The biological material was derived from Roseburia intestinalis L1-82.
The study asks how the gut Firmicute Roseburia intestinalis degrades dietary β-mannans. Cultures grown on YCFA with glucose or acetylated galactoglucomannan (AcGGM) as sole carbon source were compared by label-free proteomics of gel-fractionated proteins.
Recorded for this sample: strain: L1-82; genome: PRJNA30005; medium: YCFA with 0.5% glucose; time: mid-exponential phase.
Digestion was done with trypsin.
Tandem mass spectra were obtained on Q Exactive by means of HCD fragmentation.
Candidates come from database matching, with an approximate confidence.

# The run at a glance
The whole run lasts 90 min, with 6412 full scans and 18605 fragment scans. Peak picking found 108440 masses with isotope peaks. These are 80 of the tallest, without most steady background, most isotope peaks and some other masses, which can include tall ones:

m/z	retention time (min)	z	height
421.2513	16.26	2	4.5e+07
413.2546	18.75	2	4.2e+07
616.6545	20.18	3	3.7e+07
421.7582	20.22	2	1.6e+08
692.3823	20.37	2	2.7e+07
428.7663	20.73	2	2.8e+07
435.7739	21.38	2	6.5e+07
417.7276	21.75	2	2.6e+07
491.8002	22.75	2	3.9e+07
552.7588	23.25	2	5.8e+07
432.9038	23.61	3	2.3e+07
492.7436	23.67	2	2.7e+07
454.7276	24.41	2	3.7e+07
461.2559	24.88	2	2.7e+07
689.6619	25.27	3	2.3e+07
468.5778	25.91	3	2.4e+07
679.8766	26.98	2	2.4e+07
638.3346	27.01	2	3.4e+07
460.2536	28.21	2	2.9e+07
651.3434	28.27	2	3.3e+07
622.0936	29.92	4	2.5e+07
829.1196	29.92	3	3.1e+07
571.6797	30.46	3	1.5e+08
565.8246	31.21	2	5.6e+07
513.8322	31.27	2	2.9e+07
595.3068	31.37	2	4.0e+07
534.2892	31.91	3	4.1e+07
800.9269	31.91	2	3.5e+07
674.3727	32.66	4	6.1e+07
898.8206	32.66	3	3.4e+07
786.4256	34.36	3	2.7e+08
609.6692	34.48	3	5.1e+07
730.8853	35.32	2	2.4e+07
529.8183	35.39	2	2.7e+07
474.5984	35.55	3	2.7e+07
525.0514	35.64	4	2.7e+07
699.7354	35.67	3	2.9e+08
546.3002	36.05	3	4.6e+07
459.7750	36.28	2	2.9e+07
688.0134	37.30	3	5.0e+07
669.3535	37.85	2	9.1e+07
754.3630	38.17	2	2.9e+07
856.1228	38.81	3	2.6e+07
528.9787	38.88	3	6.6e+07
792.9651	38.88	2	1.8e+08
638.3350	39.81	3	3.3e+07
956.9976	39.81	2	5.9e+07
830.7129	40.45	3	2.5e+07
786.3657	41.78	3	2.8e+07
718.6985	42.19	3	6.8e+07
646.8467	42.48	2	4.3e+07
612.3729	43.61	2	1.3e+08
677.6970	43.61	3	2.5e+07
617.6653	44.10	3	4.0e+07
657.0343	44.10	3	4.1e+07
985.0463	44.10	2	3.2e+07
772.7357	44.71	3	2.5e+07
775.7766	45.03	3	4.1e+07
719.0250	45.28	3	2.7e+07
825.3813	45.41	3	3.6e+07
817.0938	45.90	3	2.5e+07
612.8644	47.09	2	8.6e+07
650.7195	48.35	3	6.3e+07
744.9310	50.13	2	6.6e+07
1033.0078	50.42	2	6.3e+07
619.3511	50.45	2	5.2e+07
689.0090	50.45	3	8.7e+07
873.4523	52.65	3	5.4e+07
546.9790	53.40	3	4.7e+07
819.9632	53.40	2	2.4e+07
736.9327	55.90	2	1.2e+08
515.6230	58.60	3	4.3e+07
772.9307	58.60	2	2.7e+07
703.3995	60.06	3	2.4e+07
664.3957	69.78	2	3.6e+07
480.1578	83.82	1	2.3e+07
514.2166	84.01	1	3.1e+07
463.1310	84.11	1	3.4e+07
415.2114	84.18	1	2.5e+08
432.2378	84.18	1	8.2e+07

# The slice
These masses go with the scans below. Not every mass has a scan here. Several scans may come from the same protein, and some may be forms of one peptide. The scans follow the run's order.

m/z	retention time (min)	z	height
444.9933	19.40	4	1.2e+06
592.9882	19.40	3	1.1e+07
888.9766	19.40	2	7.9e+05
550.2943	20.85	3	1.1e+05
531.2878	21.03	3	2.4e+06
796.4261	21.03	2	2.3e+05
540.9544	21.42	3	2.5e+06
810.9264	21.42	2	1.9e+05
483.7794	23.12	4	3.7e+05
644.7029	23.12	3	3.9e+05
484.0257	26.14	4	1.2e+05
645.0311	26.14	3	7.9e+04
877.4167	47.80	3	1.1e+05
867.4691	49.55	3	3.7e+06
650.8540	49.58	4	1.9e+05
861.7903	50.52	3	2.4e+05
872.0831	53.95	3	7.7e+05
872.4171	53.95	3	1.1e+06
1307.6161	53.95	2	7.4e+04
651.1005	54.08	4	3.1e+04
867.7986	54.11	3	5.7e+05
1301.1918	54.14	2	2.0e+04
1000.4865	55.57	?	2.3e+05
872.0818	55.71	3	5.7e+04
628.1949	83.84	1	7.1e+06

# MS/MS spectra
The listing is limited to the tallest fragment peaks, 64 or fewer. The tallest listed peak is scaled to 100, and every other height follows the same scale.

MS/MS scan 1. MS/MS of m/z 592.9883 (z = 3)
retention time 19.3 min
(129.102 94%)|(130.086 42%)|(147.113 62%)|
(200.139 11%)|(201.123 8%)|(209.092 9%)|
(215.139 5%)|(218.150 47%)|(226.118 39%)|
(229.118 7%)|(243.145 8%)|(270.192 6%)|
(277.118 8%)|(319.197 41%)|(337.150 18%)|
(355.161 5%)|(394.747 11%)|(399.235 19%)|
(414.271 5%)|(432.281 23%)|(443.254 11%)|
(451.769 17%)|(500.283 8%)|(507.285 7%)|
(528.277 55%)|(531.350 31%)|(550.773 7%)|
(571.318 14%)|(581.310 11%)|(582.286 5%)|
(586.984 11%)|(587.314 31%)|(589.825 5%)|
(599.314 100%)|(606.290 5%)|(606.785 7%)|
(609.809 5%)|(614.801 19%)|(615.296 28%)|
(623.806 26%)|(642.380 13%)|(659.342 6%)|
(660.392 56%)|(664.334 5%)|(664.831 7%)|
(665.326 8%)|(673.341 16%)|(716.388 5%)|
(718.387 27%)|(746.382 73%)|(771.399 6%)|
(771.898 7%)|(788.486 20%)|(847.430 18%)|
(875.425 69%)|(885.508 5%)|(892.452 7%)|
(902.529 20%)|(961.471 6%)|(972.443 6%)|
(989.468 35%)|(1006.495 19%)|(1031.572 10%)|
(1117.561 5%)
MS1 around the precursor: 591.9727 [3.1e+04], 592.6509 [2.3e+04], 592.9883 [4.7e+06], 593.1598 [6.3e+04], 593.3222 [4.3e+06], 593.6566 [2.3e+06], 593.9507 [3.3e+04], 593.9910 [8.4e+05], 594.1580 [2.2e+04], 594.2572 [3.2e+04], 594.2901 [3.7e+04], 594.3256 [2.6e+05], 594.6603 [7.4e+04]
Match: RLEEAFENKEVLTAK (confidence 0.99)
Protein: 30S ribosomal protein S1 (rps1, C7GDH9)
Ions assigned: 129.102 is y1-H2O, 130.086 is y1-NH3, 147.113 is y1, 200.139 is y2-H2O, 201.123 is y2-NH3, 215.139 is int. LT, 218.150 is y2, 229.118 is int. EV, 243.145 is int. NK, 270.192 is b2, 277.118 is int. FE, 319.197 is y3, 394.747 is y7++, 399.235 is b3, 414.271 is y4-H2O, 432.281 is y4, 443.254 is y8-NH3++, 451.769 is y8++, 500.283 is a4, 507.285 is y9-H2O++, 528.277 is b4, 531.350 is y5, 550.773 is b9-NH3++, 571.318 is a5, 581.310 is b5-H2O, 582.286 is b5-NH3, 586.984 is parent-H2O+++, 587.314 is parent-NH3+++, 589.825 is y10++, 599.314 is b5, 614.801 is b10-H2O++, 615.296 is b10-NH3++, 623.806 is b10++, 642.380 is y6-H2O, 660.392 is y6, 664.334 is b11-H2O++, 664.831 is b11-NH3++, 673.341 is b11++, 718.387 is a6, 746.382 is b6, 771.399 is b13-H2O++, 771.898 is b13-NH3++, 788.486 is y7, 847.430 is a7, 875.425 is b7, 885.508 is y8-NH3, 902.529 is y8, 961.471 is a8, 972.443 is b8-NH3, 989.468 is b8, 1031.572 is y9, 1117.561 is b9

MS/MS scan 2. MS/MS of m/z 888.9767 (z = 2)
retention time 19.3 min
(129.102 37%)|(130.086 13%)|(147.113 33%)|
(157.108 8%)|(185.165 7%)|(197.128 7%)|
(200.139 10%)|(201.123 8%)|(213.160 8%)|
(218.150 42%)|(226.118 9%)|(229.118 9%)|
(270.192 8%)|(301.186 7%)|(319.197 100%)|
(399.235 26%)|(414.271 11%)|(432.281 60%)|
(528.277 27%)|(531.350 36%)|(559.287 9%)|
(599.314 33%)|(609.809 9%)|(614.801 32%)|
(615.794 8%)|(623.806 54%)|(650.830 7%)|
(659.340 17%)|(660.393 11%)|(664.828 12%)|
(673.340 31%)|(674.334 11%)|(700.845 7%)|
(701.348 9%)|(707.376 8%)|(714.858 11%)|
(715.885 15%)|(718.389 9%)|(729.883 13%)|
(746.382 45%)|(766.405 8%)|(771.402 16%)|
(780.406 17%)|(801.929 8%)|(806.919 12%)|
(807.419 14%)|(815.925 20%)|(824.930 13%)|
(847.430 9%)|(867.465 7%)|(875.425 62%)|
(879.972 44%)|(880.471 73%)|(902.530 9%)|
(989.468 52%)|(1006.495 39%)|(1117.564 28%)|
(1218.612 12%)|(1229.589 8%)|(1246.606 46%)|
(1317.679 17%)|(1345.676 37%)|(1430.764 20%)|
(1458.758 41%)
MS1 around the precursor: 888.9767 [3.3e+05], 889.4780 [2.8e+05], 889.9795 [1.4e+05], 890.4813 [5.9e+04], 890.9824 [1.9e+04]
The same neutral mass as scan 1, at another charge and at about the same time. Recurring here: scan 1's b11++, y1, y2, y3, y4, y5, y6 and y8.
Match: RLEEAFENKEVLTAK (confidence 0.99)
Protein: 30S ribosomal protein S1 (rps1, C7GDH9)
Ions assigned: 129.102 is y1-H2O, 130.086 is y1-NH3, 147.113 is y1, 185.165 is int. VL-CO, 200.139 is y2-H2O, 201.123 is y2-NH3, 213.160 is int. VL, 218.150 is y2, 229.118 is int. EV, 270.192 is b2, 301.186 is y3-H2O, 319.197 is y3, 399.235 is b3, 414.271 is y4-H2O, 432.281 is y4, 528.277 is b4, 531.350 is y5, 559.287 is b9++, 599.314 is b5, 614.801 is b10-H2O++, 623.806 is b10++, 660.393 is y6, 664.828 is b11-NH3++, 673.340 is b11++, 718.389 is a6, 729.883 is b12++, 746.382 is b6, 771.402 is b13-H2O++, 780.406 is b13++, 801.929 is y14-H2O++, 806.919 is b14-H2O++, 807.419 is b14-H2O++ M+1, 815.925 is b14++, 847.430 is a7, 875.425 is b7, 879.972 is parent-H2O++, 880.471 is parent-NH3++, 902.530 is y8, 989.468 is b8, 1117.564 is b9, 1218.612 is a10, 1229.589 is b10-NH3, 1246.606 is b10, 1317.679 is a11, 1345.676 is b11, 1430.764 is a12, 1458.758 is b12

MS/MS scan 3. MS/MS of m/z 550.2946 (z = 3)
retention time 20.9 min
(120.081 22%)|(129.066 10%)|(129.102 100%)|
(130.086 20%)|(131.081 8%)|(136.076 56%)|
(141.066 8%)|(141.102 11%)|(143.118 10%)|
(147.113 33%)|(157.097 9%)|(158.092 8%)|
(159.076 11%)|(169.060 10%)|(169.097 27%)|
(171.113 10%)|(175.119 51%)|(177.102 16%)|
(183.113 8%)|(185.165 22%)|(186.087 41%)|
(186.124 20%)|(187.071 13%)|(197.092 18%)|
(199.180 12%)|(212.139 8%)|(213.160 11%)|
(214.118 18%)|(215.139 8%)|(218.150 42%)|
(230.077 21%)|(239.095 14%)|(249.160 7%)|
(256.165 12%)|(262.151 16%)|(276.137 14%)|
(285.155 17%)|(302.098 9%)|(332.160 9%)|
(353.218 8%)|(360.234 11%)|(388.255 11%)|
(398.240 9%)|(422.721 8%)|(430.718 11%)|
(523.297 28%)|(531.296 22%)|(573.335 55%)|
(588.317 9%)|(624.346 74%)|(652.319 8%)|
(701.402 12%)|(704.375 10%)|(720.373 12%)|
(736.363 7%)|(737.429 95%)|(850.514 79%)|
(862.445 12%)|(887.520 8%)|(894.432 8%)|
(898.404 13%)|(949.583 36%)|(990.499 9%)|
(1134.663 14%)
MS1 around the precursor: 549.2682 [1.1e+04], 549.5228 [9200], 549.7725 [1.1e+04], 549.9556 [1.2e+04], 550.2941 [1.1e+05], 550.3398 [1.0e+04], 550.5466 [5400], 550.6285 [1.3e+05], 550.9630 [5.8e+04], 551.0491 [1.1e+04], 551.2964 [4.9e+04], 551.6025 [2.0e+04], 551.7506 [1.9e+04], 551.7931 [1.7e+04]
Match: VNDGEGQVLLTYK(cam)R (confidence 0.90)
Protein: 30S ribosomal protein S1 (rps1, C7GDH9)
Ions assigned: 136.076 is imm. Y, 158.092 is y1-NH3, 175.119 is y1, 186.124 is a2, 197.092 is b2-NH3, 214.118 is b2, 262.151 is y3++, 285.155 is int. GQV, 302.098 is int. DGE, 360.234 is y2, 398.240 is int. GQVL, 523.297 is y3, 624.346 is y4, 737.429 is y5, 850.514 is y6, 894.432 is b9-H2O, 949.583 is y7, 1134.663 is y9

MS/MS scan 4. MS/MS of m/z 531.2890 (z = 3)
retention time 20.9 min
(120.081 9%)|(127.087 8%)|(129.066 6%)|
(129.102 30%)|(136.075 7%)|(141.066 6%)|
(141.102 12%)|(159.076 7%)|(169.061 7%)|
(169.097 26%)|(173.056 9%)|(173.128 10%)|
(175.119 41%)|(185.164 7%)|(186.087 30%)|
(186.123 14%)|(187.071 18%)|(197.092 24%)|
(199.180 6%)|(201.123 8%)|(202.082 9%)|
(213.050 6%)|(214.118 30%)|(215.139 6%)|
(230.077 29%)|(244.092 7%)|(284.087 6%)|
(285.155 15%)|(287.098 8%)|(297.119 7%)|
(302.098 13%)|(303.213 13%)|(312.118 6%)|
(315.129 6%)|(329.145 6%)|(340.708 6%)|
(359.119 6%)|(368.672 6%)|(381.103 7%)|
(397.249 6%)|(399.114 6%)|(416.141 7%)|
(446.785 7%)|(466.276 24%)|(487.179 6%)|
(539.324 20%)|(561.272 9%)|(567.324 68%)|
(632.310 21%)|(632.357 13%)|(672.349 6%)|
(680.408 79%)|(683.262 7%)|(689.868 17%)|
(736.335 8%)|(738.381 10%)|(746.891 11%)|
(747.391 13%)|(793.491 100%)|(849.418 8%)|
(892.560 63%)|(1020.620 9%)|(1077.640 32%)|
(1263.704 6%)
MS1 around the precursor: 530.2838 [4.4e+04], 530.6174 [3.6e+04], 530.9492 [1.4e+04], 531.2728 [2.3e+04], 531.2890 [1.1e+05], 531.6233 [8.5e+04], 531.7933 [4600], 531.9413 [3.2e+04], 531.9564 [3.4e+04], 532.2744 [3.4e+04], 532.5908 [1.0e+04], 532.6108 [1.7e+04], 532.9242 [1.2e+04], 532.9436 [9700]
Compared with scan 3, this peptide measures about 57.02 Da lighter. Shared peaks include that scan's b2 and y1. Shifted by that mass: scan 3's y2 to 303.213, y3 to 466.276, y4 to 567.324, y5 to 680.408, y6 to 793.491.
Match: VNDGEGQVLLTYKR (confidence 0.99)
Protein: 30S ribosomal protein S1 (rps1, C7GDH9)
Ions assigned: 136.075 is imm. Y, 159.076 is int. GE-CO, 169.061 is int. GE-H2O, 173.056 is int. DG, 175.119 is y1, 186.087 is int. GQ, 186.123 is a2, 187.071 is int. GE, 197.092 is b2-NH3, 202.082 is int. ND-CO, 214.118 is b2, 215.139 is int. LT, 230.077 is int. ND, 244.092 is int. GEG, 284.087 is int. DGE-H2O, 285.155 is int. GQV, 287.098 is int. NDG, 297.119 is int. EGQ-H2O, 302.098 is int. DGE, 303.213 is y2, 312.118 is b3-NH3, 315.129 is int. EGQ, 329.145 is b3, 340.708 is y5++, 359.119 is int. DGEG, 397.249 is y6++, 416.141 is int. NDGE, 446.785 is y7++, 466.276 is y3, 539.324 is y9++, 567.324 is y4, 632.357 is y11++, 680.408 is y5, 683.262 is b7-NH3, 689.868 is y12++, 738.381 is y13-NH3++, 746.891 is y13++, 747.391 is y13++ M+1, 793.491 is y6, 892.560 is y7, 1020.620 is y8, 1077.640 is y9, 1263.704 is y11

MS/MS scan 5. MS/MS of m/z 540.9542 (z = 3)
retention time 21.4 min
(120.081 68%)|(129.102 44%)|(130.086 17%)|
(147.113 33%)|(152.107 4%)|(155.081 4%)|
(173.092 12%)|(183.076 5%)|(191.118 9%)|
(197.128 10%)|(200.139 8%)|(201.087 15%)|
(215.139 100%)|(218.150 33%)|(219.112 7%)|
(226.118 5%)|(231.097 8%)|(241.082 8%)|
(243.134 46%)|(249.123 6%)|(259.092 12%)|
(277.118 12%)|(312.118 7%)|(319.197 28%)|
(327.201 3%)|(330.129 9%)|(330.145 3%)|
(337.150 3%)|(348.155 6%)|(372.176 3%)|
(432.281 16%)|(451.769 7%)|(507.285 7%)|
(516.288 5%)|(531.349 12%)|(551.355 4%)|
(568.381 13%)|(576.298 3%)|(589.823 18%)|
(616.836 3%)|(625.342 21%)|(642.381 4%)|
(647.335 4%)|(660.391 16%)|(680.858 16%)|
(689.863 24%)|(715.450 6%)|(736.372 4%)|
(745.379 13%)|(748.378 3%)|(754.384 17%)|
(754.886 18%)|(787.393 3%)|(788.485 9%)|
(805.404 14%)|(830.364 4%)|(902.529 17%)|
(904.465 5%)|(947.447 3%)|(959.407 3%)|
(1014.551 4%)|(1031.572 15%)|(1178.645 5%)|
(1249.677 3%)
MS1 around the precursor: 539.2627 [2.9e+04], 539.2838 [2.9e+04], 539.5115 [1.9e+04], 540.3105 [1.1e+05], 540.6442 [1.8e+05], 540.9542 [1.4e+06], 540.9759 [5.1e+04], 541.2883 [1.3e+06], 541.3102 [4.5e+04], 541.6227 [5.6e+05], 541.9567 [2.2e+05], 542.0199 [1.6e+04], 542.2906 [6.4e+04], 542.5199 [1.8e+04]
Compared with scan 2, this peptide measures about 156.10 Da lighter. The peaks in common include that scan's y1, y2, y3, y4, y5, y6 and y8. Shifted by that mass: that scan's b3 to 243.134 (b2 here), b4 to 372.176 (b3 here).
Match: LEEAFENKEVLTAK (confidence 0.99)
Protein: 30S ribosomal protein S1 (rps1, C7GDH9)
Ions assigned: 120.081 is imm. F, 129.102 is y1-H2O, 130.086 is y1-NH3, 147.113 is y1, 155.081 is int. TA-H2O, 173.092 is int. TA, 183.076 is int. EA-H2O, 191.118 is int. AF-CO, 200.139 is y2-H2O, 201.087 is int. EA, 215.139 is a2, 218.150 is y2, 219.112 is int. AF, 231.097 is int. EE-CO, 241.082 is int. EE-H2O, 243.134 is b2, 249.123 is int. FE-CO, 259.092 is int. EE, 277.118 is int. FE, 312.118 is int. EEA-H2O, 319.197 is y3, 330.129 is int. EEA, 330.145 is int. EAF-H2O, 348.155 is int. EAF, 372.176 is b3, 432.281 is y4, 451.769 is y8++, 507.285 is y9-H2O++, 516.288 is y9++, 531.349 is y5, 589.823 is y10++, 625.342 is y11++, 642.381 is y6-H2O, 660.391 is y6, 680.858 is y12-H2O++, 689.863 is y12++, 745.379 is y13-H2O++, 754.384 is y13++, 754.886 is y13++ M+1, 788.485 is y7, 902.529 is y8, 1014.551 is y9-NH3, 1031.572 is y9, 1178.645 is y10, 1249.677 is y11

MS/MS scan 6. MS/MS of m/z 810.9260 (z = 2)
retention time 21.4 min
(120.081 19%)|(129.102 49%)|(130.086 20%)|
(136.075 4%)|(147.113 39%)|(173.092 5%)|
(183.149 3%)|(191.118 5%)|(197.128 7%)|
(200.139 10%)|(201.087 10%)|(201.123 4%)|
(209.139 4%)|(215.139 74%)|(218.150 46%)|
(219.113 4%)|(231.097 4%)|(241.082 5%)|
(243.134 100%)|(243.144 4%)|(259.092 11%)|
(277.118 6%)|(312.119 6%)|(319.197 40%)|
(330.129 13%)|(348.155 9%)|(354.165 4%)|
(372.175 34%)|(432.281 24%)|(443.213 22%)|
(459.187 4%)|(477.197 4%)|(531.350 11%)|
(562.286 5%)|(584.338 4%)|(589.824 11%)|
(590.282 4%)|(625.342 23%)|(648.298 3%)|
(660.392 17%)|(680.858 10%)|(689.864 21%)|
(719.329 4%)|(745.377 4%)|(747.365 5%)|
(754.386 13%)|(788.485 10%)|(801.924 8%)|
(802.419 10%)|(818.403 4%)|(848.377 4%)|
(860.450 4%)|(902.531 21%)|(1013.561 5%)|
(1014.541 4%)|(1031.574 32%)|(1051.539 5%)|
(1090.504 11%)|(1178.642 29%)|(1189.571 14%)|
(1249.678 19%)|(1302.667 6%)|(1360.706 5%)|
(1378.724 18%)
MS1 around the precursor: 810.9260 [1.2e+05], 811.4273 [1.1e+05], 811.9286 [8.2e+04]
The same neutral mass as scan 5, in a different charge state and at about the same time. Shared peaks include that scan's y8, y9, y10, y10++, y11, y11++, y12++ and y13++.
Match: LEEAFENKEVLTAK (confidence 0.99)
Protein: 30S ribosomal protein S1 (rps1, C7GDH9)
Ions assigned: 120.081 is imm. F, 129.102 is y1-H2O, 130.086 is y1-NH3, 147.113 is y1, 173.092 is int. TA, 191.118 is int. AF-CO, 200.139 is y2-H2O, 201.087 is int. EA, 201.123 is y2-NH3, 215.139 is a2, 218.150 is y2, 219.113 is int. AF, 231.097 is int. EE-CO, 241.082 is int. EE-H2O, 243.134 is b2, 243.144 is int. NK, 259.092 is int. EE, 277.118 is int. FE, 312.119 is int. EEA-H2O, 319.197 is y3, 330.129 is int. EEA, 348.155 is int. EAF, 354.165 is b3-H2O, 372.175 is b3, 432.281 is y4, 443.213 is b4, 477.197 is int. EEAF, 531.350 is y5, 562.286 is a5, 589.824 is y10++, 590.282 is b5, 625.342 is y11++, 660.392 is y6, 680.858 is y12-H2O++, 689.864 is y12++, 719.329 is b6, 745.377 is y13-H2O++, 754.386 is y13++, 788.485 is y7, 801.924 is parent-H2O++, 802.419 is parent-NH3++, 902.531 is y8, 1013.561 is y9-H2O, 1014.541 is y9-NH3, 1031.574 is y9, 1090.504 is b9, 1178.642 is y10, 1189.571 is b10, 1249.678 is y11, 1302.667 is b11, 1360.706 is y12-H2O, 1378.724 is y12

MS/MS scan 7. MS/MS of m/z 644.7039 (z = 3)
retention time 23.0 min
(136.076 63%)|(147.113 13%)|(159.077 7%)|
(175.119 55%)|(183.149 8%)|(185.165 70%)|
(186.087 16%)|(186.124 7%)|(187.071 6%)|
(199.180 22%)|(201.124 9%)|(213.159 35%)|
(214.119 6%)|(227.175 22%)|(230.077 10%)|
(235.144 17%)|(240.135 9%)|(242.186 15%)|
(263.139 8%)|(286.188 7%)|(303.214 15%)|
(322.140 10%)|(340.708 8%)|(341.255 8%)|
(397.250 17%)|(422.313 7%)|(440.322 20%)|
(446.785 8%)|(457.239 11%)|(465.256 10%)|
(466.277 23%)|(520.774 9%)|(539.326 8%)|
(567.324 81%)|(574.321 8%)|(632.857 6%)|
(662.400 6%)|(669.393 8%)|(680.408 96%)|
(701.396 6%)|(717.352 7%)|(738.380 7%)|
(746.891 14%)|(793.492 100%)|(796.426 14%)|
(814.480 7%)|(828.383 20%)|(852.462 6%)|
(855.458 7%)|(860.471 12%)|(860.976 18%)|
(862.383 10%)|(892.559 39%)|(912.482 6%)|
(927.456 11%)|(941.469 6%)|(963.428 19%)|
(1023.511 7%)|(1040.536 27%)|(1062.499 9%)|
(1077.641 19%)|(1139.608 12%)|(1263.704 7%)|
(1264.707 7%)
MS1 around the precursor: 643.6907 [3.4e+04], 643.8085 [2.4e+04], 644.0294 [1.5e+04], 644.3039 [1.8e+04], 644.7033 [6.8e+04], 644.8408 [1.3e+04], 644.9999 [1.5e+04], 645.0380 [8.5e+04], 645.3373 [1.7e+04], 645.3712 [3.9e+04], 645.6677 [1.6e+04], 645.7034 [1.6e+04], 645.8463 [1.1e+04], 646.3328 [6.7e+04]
Compared with scan 4, this peptide measures about 340.24 Da heavier. The peaks in common include scan 4's y6, y6++, y7, y7++, y9, y9++, y11 and y13++. Shifted by that mass: that scan's b3 to 669.393 (b6 here).
Match: VLKVNDGEGQVLLTYKR (confidence 0.99)
Protein: 30S ribosomal protein S1 (rps1, C7GDH9)
Ions assigned: 136.076 is imm. Y, 159.077 is int. GE-CO, 175.119 is y1, 185.165 is a2, 186.087 is int. GQ, 186.124 is int. VN-CO, 187.071 is int. GE, 199.180 is int. LL-CO, 213.159 is b2, 214.119 is int. VN, 227.175 is int. LL, 230.077 is int. ND, 242.186 is int. LK, 286.188 is y2-NH3, 303.214 is y2, 340.708 is y5++, 341.255 is b3, 397.250 is y6++, 422.313 is b4-H2O, 440.322 is b4, 446.785 is y7++, 457.239 is int. KVND, 466.277 is y3, 520.774 is b10++, 539.326 is y9++, 567.324 is y4, 662.400 is y5-H2O, 669.393 is b6, 680.408 is y5, 738.380 is y13-NH3++, 746.891 is y13++, 793.492 is y6, 796.426 is y14++, 855.458 is b8, 860.471 is y15++, 860.976 is y15++ M+1, 892.559 is y7, 912.482 is b9, 1023.511 is b10-NH3, 1040.536 is b10, 1077.641 is y9, 1139.608 is b11, 1263.704 is y11, 1264.707 is y11 M+1

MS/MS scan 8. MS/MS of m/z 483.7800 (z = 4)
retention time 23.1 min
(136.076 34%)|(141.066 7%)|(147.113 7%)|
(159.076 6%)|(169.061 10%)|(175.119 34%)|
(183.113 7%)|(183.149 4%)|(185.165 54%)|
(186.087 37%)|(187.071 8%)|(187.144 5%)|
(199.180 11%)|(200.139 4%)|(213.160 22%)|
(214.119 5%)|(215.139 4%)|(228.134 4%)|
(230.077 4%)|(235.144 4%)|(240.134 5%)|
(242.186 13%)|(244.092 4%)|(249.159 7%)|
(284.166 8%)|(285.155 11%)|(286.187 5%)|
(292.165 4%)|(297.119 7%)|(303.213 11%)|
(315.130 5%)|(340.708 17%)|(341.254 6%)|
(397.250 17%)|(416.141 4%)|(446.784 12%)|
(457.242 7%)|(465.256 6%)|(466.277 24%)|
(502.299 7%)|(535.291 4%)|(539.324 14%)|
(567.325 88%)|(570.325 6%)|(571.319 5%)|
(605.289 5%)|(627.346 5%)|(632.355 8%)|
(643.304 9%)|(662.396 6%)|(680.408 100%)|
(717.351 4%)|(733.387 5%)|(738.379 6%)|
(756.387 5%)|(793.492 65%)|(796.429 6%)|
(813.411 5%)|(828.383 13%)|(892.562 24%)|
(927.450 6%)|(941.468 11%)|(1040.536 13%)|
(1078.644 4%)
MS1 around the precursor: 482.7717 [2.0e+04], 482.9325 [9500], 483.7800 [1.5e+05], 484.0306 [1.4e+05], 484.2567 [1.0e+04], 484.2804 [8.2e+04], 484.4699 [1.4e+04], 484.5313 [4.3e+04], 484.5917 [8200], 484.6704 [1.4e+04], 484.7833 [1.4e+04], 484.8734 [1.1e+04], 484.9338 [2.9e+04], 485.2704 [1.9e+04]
Same neutral mass as scan 7, at another charge and at about the same time. Recurring here: that scan's y5, y5++, y6, y6++, y7, y7++, y9++ and y14++.
Match: VLKVNDGEGQVLLTYKR (confidence 0.99)
Protein: 30S ribosomal protein S1 (rps1, C7GDH9)
Ions assigned: 136.076 is imm. Y, 159.076 is int. GE-CO, 169.061 is int. GE-H2O, 175.119 is y1, 185.165 is a2, 186.087 is int. GQ, 187.071 is int. GE, 187.144 is int. LT-CO, 200.139 is int. QV-CO, 213.160 is b2, 214.119 is int. VN, 215.139 is int. LT, 228.134 is int. QV, 230.077 is int. ND, 242.186 is int. LK, 244.092 is int. GEG, 284.166 is y4++, 285.155 is int. GQV, 286.187 is y2-NH3, 292.165 is int. YK, 297.119 is int. EGQ-H2O, 303.213 is y2, 315.130 is int. EGQ, 340.708 is y5++, 341.254 is b3, 397.250 is y6++, 416.141 is int. NDGE, 446.784 is y7++, 457.242 is int. KVND, 466.277 is y3, 502.299 is y8-NH3++, 539.324 is y9++, 567.325 is y4, 632.355 is y11++, 662.396 is y5-H2O, 680.408 is y5, 738.379 is y13-NH3++, 793.492 is y6, 796.429 is y14++, 892.562 is y7, 1040.536 is b10

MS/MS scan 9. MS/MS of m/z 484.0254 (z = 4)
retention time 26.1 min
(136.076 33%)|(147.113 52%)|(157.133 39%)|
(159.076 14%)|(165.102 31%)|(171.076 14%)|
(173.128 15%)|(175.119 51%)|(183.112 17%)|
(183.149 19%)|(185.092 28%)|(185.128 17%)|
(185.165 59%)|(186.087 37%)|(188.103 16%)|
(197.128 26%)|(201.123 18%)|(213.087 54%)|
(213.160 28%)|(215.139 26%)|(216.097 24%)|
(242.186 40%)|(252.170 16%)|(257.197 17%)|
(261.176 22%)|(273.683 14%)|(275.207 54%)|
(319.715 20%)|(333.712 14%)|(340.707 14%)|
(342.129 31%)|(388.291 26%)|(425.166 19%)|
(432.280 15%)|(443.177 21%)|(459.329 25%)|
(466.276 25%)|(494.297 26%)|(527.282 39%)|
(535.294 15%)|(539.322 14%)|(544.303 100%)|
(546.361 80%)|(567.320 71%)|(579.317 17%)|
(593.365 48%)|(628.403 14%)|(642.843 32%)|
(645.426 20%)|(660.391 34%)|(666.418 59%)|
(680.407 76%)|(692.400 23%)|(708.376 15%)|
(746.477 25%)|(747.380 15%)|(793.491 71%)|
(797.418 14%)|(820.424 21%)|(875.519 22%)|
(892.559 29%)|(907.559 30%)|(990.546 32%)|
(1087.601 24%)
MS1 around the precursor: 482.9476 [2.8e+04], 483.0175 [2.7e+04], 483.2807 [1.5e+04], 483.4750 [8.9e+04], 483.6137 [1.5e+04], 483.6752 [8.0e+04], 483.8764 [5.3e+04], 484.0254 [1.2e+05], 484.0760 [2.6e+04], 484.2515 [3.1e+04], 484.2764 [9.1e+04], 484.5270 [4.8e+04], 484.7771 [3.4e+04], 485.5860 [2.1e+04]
Compared with scan 8, the neutral mass is about 0.98 Da heavier. Shared peaks include scan 8's y1, y3, y4, y5, y5++, y6, y7 and y9++.
Match: VLKVN(deam)DGEGQVLLTYKR (confidence 0.90)
Protein: 30S ribosomal protein S1 (rps1, C7GDH9)
Ions assigned: 136.076 is imm. Y, 175.119 is y1, 185.165 is a2, 213.160 is b2, 340.707 is y5++, 466.276 is y3, 539.322 is y9++, 567.320 is y4, 680.407 is y5, 747.380 is y13++, 793.491 is y6, 892.559 is y7

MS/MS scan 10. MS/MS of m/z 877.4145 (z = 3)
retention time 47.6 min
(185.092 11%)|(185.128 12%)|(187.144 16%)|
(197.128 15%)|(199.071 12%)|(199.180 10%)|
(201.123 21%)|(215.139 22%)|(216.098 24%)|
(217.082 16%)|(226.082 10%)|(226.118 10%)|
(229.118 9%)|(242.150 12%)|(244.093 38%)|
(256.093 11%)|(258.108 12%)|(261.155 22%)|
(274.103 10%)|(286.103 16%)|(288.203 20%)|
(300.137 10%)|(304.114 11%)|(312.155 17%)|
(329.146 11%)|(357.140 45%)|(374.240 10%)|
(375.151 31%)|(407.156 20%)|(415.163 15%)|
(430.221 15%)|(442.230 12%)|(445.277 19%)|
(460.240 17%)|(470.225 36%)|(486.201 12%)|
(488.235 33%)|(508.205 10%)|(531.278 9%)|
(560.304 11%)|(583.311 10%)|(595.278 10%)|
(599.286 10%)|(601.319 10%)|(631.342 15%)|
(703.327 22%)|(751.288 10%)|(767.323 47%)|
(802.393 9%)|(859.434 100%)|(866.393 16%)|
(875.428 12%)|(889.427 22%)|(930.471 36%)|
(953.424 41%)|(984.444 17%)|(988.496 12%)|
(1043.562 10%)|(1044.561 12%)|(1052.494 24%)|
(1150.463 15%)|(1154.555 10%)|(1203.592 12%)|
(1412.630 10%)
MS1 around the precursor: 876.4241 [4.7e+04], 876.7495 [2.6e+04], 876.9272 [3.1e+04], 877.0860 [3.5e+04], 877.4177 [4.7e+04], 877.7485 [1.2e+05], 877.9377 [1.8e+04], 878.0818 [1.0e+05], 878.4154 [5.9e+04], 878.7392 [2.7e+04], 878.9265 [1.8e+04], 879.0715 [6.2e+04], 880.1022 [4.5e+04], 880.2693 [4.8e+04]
Match: NEYTNEANVDLTTLVSVGDTM(ox)EAK (confidence 0.90)
Protein: 30S ribosomal protein S1 (rps1, C7GDH9)
Ions assigned: 201.123 is y2-NH3, 216.098 is a2, 226.082 is b2-H2O, 244.093 is b2, 256.093 is int. GDT-H2O, 274.103 is int. GDT, 329.146 is int. NVD, 407.156 is b3, 442.230 is int. NVDL, 508.205 is b4, 531.278 is y5-CH4SO, 595.278 is y5, 703.327 is y7-CH4SO, 751.288 is b6, 767.323 is y7, 802.393 is y8-CH4SO, 866.393 is y8, 889.427 is y9-CH4SO, 953.424 is y9, 988.496 is y10-CH4SO, 1052.494 is y10, 1150.463 is b10

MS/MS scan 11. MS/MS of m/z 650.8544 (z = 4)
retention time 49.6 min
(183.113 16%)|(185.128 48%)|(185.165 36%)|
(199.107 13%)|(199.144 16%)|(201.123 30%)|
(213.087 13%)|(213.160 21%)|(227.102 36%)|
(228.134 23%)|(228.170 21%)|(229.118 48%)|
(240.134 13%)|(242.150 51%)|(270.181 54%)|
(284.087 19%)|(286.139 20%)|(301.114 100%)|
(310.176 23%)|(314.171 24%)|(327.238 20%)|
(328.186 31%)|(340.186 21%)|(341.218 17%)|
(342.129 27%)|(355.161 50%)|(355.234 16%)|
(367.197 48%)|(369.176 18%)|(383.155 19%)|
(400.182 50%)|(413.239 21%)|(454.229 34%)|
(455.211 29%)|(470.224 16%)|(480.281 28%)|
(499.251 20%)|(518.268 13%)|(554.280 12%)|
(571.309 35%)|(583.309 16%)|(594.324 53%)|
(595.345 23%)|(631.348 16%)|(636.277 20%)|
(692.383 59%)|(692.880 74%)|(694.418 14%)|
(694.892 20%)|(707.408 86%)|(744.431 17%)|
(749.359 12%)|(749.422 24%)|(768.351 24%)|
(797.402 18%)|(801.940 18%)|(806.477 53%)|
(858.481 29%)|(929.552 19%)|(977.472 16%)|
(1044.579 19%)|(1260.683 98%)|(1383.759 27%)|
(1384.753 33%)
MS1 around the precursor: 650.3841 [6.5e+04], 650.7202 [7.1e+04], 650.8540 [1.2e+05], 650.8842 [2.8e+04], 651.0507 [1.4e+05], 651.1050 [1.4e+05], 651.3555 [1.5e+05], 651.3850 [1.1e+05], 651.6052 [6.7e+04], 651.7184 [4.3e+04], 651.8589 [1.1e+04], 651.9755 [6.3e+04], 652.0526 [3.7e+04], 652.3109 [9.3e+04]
Match: NGEVVEGTVIDVKPDEIVLNIGYK (confidence 0.99)
Protein: 30S ribosomal protein S1 (rps1, C7GDH9)
Ions assigned: 284.087 is b3-NH3, 286.139 is int. GEV, 301.114 is b3, 310.176 is y2, 328.186 is int. EVV, 341.218 is int. LNI, 342.129 is int. PDE, 367.197 is y3, 383.155 is b4-NH3, 400.182 is b4, 455.211 is int. PDEI, 470.224 is int. KPDE, 480.281 is y4, 499.251 is b5, 554.280 is int. PDEIV, 594.324 is y5, 694.892 is y12++, 707.408 is y6, 744.431 is y13++, 768.351 is b8-H2O, 801.940 is y14++, 806.477 is y7, 858.481 is y15++, 1260.683 is y11

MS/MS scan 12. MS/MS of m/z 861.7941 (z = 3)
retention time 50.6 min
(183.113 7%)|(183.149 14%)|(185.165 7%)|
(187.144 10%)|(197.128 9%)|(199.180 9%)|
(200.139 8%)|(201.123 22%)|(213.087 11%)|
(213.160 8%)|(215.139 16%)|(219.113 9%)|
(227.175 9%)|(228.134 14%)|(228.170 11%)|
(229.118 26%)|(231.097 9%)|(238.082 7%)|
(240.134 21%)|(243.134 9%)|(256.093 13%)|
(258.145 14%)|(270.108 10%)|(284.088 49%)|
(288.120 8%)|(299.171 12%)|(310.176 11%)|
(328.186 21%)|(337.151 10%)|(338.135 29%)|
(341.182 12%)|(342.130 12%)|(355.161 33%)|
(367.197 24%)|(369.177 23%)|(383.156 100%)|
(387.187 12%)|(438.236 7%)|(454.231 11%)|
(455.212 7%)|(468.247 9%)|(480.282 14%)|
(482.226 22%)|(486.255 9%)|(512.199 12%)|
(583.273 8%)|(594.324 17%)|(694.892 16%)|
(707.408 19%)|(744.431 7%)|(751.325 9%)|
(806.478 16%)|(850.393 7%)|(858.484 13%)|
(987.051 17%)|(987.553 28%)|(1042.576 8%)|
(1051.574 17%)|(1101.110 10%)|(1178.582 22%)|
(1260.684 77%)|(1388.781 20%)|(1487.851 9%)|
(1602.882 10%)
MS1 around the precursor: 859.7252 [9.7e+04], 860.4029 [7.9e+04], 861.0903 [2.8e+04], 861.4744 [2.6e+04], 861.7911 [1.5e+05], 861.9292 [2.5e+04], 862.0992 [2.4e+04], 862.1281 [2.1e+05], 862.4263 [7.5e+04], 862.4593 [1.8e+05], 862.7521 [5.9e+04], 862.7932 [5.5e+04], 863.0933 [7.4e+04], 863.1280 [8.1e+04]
Against scan 11, this peptide measures about 17.03 Da lighter. Shared peaks include that scan's y4, y5, y6, y7, y11, y12++, y13++ and y15++. Shifted by that mass: that scan's b3 to 284.088, b4 to 383.156, b5 to 482.226.
Match: N(-nh3)GEVVEGTVIDVKPDEIVLNIGYK (confidence 0.70); other (confidence 0.30)
Protein: 30S ribosomal protein S1 (rps1, C7GDH9), if the peptide is right
Ions assigned: 183.113 is int. TV-H2O, 185.165 is int. VI-CO, 200.139 is int. LN-CO, 201.123 is int. TV, 213.087 is int. PD, 213.160 is int. VI, 215.139 is int. EI-CO, 228.134 is int. LN, 228.170 is int. VK, 229.118 is int. EV, 240.134 is int. GTV-H2O, 243.134 is int. EI, 256.093 is a3, 258.145 is int. GTV, 270.108 is int. EGT-H2O, 284.088 is b3, 288.120 is int. EGT, 310.176 is y2, 328.186 is int. EVV, 341.182 is int. KPD, 342.130 is int. PDE, 355.161 is a4, 367.197 is y3, 383.156 is b4, 387.187 is int. VEGT, 454.231 is a5, 455.212 is int. PDEI, 480.282 is y4, 482.226 is b5, 594.324 is y5, 694.892 is y12++, 707.408 is y6, 744.431 is y13++, 751.325 is b8-H2O, 806.478 is y7, 850.393 is b9-H2O, 858.484 is y15++, 987.051 is y18++, 987.553 is y18++ M+1, 1042.576 is y19-H2O++, 1051.574 is y19++, 1101.110 is y20++, 1260.684 is y11, 1388.781 is y12, 1487.851 is y13, 1602.882 is y14

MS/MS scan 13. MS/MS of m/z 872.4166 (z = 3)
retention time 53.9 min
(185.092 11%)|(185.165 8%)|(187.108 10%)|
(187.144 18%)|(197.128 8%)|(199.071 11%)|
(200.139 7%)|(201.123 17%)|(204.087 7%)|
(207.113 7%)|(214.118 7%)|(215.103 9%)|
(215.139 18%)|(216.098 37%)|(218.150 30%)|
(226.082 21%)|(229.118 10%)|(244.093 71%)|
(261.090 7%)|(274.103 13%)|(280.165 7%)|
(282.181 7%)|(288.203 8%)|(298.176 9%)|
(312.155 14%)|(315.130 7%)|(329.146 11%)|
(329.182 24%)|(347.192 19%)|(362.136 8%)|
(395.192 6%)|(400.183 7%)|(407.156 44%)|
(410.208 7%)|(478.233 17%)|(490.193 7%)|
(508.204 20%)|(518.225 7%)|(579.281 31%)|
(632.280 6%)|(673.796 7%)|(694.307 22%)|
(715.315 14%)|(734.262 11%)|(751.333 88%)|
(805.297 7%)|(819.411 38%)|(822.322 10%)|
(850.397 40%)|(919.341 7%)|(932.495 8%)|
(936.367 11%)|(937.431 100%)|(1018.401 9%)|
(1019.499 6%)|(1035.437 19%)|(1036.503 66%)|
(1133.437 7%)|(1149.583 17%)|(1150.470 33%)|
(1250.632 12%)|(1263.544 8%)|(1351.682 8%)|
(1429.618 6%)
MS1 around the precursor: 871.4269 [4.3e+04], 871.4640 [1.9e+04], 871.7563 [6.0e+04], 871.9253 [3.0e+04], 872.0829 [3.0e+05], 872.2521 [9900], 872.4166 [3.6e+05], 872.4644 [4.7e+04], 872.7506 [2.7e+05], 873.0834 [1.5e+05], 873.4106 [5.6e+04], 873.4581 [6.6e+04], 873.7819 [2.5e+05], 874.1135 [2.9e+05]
Match: NEYTNEANVDLTTLVSVGDTMEAK at M+1 (confidence 0.99)
Protein: 30S ribosomal protein S1 (rps1, C7GDH9)
Ions assigned: 187.108 is int. VS, 187.144 is int. LT-CO, 197.128 is int. LT-H2O, 200.139 is y2-H2O, 201.123 is y2-NH3, 214.118 is int. NV, 215.103 is int. VD, 215.139 is int. LT, 216.098 is a2, 218.150 is y2, 226.082 is b2-H2O, 229.118 is int. DL, 244.093 is b2, 261.090 is int. ME, 274.103 is int. GDT, 315.130 is int. NEA, 329.146 is int. NVD, 329.182 is y3-H2O, 347.192 is y3, 362.136 is int. TME, 400.183 is int. ANVD, 407.156 is b3, 478.233 is y4, 490.193 is b4-H2O, 508.204 is b4, 579.281 is y5, 694.307 is y6, 734.262 is b6-NH3, 751.333 is y7, 805.297 is b7-NH3, 822.322 is b7, 850.397 is y8, 919.341 is b8-NH3, 936.367 is b8, 937.431 is y9, 1035.437 is b9, 1036.503 is y10, 1133.437 is b10-NH3, 1149.583 is y11, 1150.470 is b10, 1250.632 is y12, 1263.544 is b11, 1351.682 is y13

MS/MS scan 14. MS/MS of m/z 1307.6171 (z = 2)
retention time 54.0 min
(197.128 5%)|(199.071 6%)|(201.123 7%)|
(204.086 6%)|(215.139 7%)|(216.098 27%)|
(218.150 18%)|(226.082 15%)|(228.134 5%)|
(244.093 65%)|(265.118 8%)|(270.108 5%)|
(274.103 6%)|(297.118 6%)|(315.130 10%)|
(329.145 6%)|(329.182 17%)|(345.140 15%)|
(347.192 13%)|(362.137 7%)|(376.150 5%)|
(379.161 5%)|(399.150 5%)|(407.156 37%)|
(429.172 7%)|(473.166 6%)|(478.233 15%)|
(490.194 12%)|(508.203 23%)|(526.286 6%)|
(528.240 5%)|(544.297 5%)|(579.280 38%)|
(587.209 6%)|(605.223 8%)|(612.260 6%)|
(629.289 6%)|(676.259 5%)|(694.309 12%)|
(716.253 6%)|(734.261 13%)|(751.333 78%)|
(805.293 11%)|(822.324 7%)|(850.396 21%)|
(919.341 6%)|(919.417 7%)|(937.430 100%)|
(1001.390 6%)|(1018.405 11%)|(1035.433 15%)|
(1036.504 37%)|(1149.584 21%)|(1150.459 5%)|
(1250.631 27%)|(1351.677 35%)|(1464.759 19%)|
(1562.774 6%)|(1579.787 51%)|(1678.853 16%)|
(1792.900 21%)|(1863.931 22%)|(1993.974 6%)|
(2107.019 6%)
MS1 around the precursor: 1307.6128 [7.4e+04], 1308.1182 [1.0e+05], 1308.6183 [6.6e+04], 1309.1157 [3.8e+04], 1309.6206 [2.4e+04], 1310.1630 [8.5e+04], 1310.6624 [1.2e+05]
Compared with scan 10, the neutral mass is about 16.00 Da lighter. The peaks in common include scan 10's b2, b3, b4 and b10. Shifted by that mass: that scan's y5 to 579.280, y7 to 751.333, y8 to 850.396, y9 to 937.430, y10 to 1036.504.
Match: NEYTNEANVDLTTLVSVGDTMEAK (confidence 0.99)
Protein: 30S ribosomal protein S1 (rps1, C7GDH9)
Ions assigned: 197.128 is int. LT-H2O, 201.123 is y2-NH3, 215.139 is int. LT, 216.098 is a2, 218.150 is y2, 226.082 is b2-H2O, 244.093 is b2, 265.118 is int. YT, 274.103 is int. GDT, 297.118 is int. NEA-H2O, 315.130 is int. NEA, 329.145 is int. NVD, 329.182 is y3-H2O, 345.140 is int. TNE, 347.192 is y3, 362.137 is int. TME, 379.161 is a3, 407.156 is b3, 429.172 is int. NEAN, 478.233 is y4, 490.194 is b4-H2O, 508.203 is b4, 579.280 is y5, 605.223 is b5-NH3, 694.309 is y6, 734.261 is b6-NH3, 751.333 is y7, 805.293 is b7-NH3, 822.324 is b7, 850.396 is y8, 919.341 is b8-NH3, 919.417 is y9-H2O, 937.430 is y9, 1018.405 is b9-NH3, 1035.433 is b9, 1036.504 is y10, 1149.584 is y11, 1150.459 is b10, 1250.631 is y12, 1351.677 is y13, 1464.759 is y14, 1562.774 is y15-NH3, 1579.787 is y15, 1678.853 is y16, 1792.900 is y17, 2107.019 is y20

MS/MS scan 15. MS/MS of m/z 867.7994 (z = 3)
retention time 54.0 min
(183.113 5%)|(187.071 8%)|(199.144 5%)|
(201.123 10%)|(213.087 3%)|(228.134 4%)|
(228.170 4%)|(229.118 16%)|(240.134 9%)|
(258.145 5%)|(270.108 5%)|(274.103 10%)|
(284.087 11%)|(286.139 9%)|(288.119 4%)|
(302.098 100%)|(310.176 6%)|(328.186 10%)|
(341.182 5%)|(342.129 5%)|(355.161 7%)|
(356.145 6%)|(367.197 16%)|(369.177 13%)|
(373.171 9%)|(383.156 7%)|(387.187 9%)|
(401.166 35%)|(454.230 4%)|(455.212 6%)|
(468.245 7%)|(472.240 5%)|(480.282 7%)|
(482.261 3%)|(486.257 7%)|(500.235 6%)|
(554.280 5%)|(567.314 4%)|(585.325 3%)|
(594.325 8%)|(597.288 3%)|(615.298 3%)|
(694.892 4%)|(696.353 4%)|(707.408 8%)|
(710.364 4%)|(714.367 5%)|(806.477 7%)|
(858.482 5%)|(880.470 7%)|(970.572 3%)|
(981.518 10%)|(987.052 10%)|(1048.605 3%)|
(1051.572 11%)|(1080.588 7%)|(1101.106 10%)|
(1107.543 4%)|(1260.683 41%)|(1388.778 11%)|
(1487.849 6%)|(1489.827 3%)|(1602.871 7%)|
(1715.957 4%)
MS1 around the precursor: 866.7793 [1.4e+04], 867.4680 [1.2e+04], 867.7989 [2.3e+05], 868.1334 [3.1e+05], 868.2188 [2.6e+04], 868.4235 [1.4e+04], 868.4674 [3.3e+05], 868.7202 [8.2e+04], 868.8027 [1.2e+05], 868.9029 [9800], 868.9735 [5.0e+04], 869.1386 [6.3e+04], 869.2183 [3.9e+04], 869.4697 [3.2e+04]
Relative to scan 11, this peptide measures about 0.99 Da heavier. The peaks in common include scan 11's y3, y4, y5, y6, y7, y11, y12++ and y15++. Moved by the same mass: that scan's b3 to 302.098, b4 to 401.166, b5 to 500.235.
Match: N(deam)GEVVEGTVIDVKPDEIVLNIGYK (confidence 0.95)
Protein: 30S ribosomal protein S1 (rps1, C7GDH9)
Ions assigned: 183.113 is int. TV-H2O, 187.071 is int. GE, 199.144 is int. VV, 201.123 is int. TV, 213.087 is int. PD, 228.134 is int. LN, 228.170 is int. VK, 229.118 is int. EV, 240.134 is int. GTV-H2O, 258.145 is int. GTV, 270.108 is int. EGT-H2O, 274.103 is a3, 284.087 is b3-H2O, 286.139 is int. GEV, 288.119 is int. EGT, 302.098 is b3, 310.176 is y2, 328.186 is int. EVV, 341.182 is int. KPD, 342.129 is int. PDE, 367.197 is y3, 373.171 is a4, 383.156 is b4-H2O, 387.187 is int. VEGT, 401.166 is b4, 455.212 is int. PDEI, 472.240 is a5, 480.282 is y4, 500.235 is b5, 554.280 is int. PDEIV, 594.325 is y5, 694.892 is y12++, 707.408 is y6, 806.477 is y7, 858.482 is y15++, 987.052 is y18++, 1048.605 is y9, 1051.572 is y19++, 1101.106 is y20++, 1260.683 is y11, 1388.778 is y12, 1487.849 is y13, 1602.871 is y14, 1715.957 is y15

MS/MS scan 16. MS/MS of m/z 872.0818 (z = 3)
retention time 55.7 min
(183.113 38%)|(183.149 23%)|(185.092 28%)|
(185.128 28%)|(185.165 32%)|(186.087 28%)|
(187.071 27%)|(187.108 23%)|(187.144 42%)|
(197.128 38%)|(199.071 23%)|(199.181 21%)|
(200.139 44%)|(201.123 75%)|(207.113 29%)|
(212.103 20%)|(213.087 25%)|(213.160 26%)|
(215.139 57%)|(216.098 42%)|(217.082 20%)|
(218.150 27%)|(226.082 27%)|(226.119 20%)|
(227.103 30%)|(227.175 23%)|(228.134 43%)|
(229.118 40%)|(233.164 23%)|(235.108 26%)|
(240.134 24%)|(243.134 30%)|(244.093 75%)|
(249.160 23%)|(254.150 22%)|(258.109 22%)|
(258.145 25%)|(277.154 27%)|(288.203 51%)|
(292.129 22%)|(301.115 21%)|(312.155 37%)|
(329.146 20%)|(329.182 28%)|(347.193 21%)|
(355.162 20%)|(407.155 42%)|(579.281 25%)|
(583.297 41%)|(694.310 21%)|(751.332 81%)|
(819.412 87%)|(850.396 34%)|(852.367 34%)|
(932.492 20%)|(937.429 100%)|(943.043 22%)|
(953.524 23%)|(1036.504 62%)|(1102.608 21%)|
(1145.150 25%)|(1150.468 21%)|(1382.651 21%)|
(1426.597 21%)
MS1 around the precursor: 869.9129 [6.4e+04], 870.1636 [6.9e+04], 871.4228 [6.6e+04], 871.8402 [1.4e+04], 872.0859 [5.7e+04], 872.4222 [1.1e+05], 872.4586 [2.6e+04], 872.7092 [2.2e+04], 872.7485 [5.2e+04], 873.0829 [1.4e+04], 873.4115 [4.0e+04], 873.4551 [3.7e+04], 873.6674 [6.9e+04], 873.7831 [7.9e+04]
The same neutral mass as scan 14, in a different charge state, but 2 min later. Recurring here: that scan's y2, y3, y5, y6, y7, y8, y9 and y10.
Match: NEYTNEANVDLTTLVSVGDTMEAK (confidence 0.90)
Protein: 30S ribosomal protein S1 (rps1, C7GDH9)
Ions assigned: 200.139 is y2-H2O, 201.123 is y2-NH3, 216.098 is a2, 218.150 is y2, 226.082 is b2-H2O, 244.093 is b2, 329.146 is int. NVD, 329.182 is y3-H2O, 347.193 is y3, 407.155 is b3, 579.281 is y5, 694.310 is y6, 751.332 is y7, 850.396 is y8, 937.429 is y9, 1036.504 is y10, 1150.468 is b10

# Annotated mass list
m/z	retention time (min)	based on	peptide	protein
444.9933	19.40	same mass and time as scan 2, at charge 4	RLEEAFENKEVLTAK	rps1
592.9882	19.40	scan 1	RLEEAFENKEVLTAK	rps1
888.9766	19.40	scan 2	RLEEAFENKEVLTAK	rps1
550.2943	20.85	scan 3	VNDGEGQVLLTYK(cam)R	rps1
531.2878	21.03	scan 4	VNDGEGQVLLTYKR	rps1
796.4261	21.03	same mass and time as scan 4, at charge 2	VNDGEGQVLLTYKR	rps1
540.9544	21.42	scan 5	LEEAFENKEVLTAK	rps1
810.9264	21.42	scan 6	LEEAFENKEVLTAK	rps1
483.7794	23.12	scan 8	VLKVNDGEGQVLLTYKR	rps1
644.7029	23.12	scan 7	VLKVNDGEGQVLLTYKR	rps1
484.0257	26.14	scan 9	VLKVN(deam)DGEGQVLLTYKR	rps1
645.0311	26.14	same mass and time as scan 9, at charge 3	VLKVN(deam)DGEGQVLLTYKR	rps1
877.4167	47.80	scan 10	NEYTNEANVDLTTLVSVGDTM(ox)EAK	rps1
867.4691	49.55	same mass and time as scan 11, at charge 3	NGEVVEGTVIDVKPDEIVLNIGYK	rps1
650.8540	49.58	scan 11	NGEVVEGTVIDVKPDEIVLNIGYK	rps1
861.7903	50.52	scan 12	N(-nh3)GEVVEGTVIDVKPDEIVLNIGYK (uncertain)	rps1, if the peptide is right
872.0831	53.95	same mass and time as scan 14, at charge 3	NEYTNEANVDLTTLVSVGDTMEAK	rps1
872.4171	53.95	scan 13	NEYTNEANVDLTTLVSVGDTMEAK at M+1	rps1
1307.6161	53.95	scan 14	NEYTNEANVDLTTLVSVGDTMEAK	rps1
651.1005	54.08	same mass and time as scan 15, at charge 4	N(deam)GEVVEGTVIDVKPDEIVLNIGYK	rps1
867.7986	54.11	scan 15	N(deam)GEVVEGTVIDVKPDEIVLNIGYK	rps1
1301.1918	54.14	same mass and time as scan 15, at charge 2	N(deam)GEVVEGTVIDVKPDEIVLNIGYK	rps1
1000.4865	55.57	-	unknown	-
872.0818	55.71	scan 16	NEYTNEANVDLTTLVSVGDTMEAK	rps1
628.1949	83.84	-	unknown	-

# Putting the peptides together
- Scans 1, 2, 3, 4, 5, 6, 7, 8, 9, 10, 11, 13, 14, 15 and 16: 6 peptides of 30S ribosomal protein S1 (rps1, C7GDH9). These scans cover residues 19-42, 50-90 and 99-113 of its 374 residues. Scan 12 may belong here too.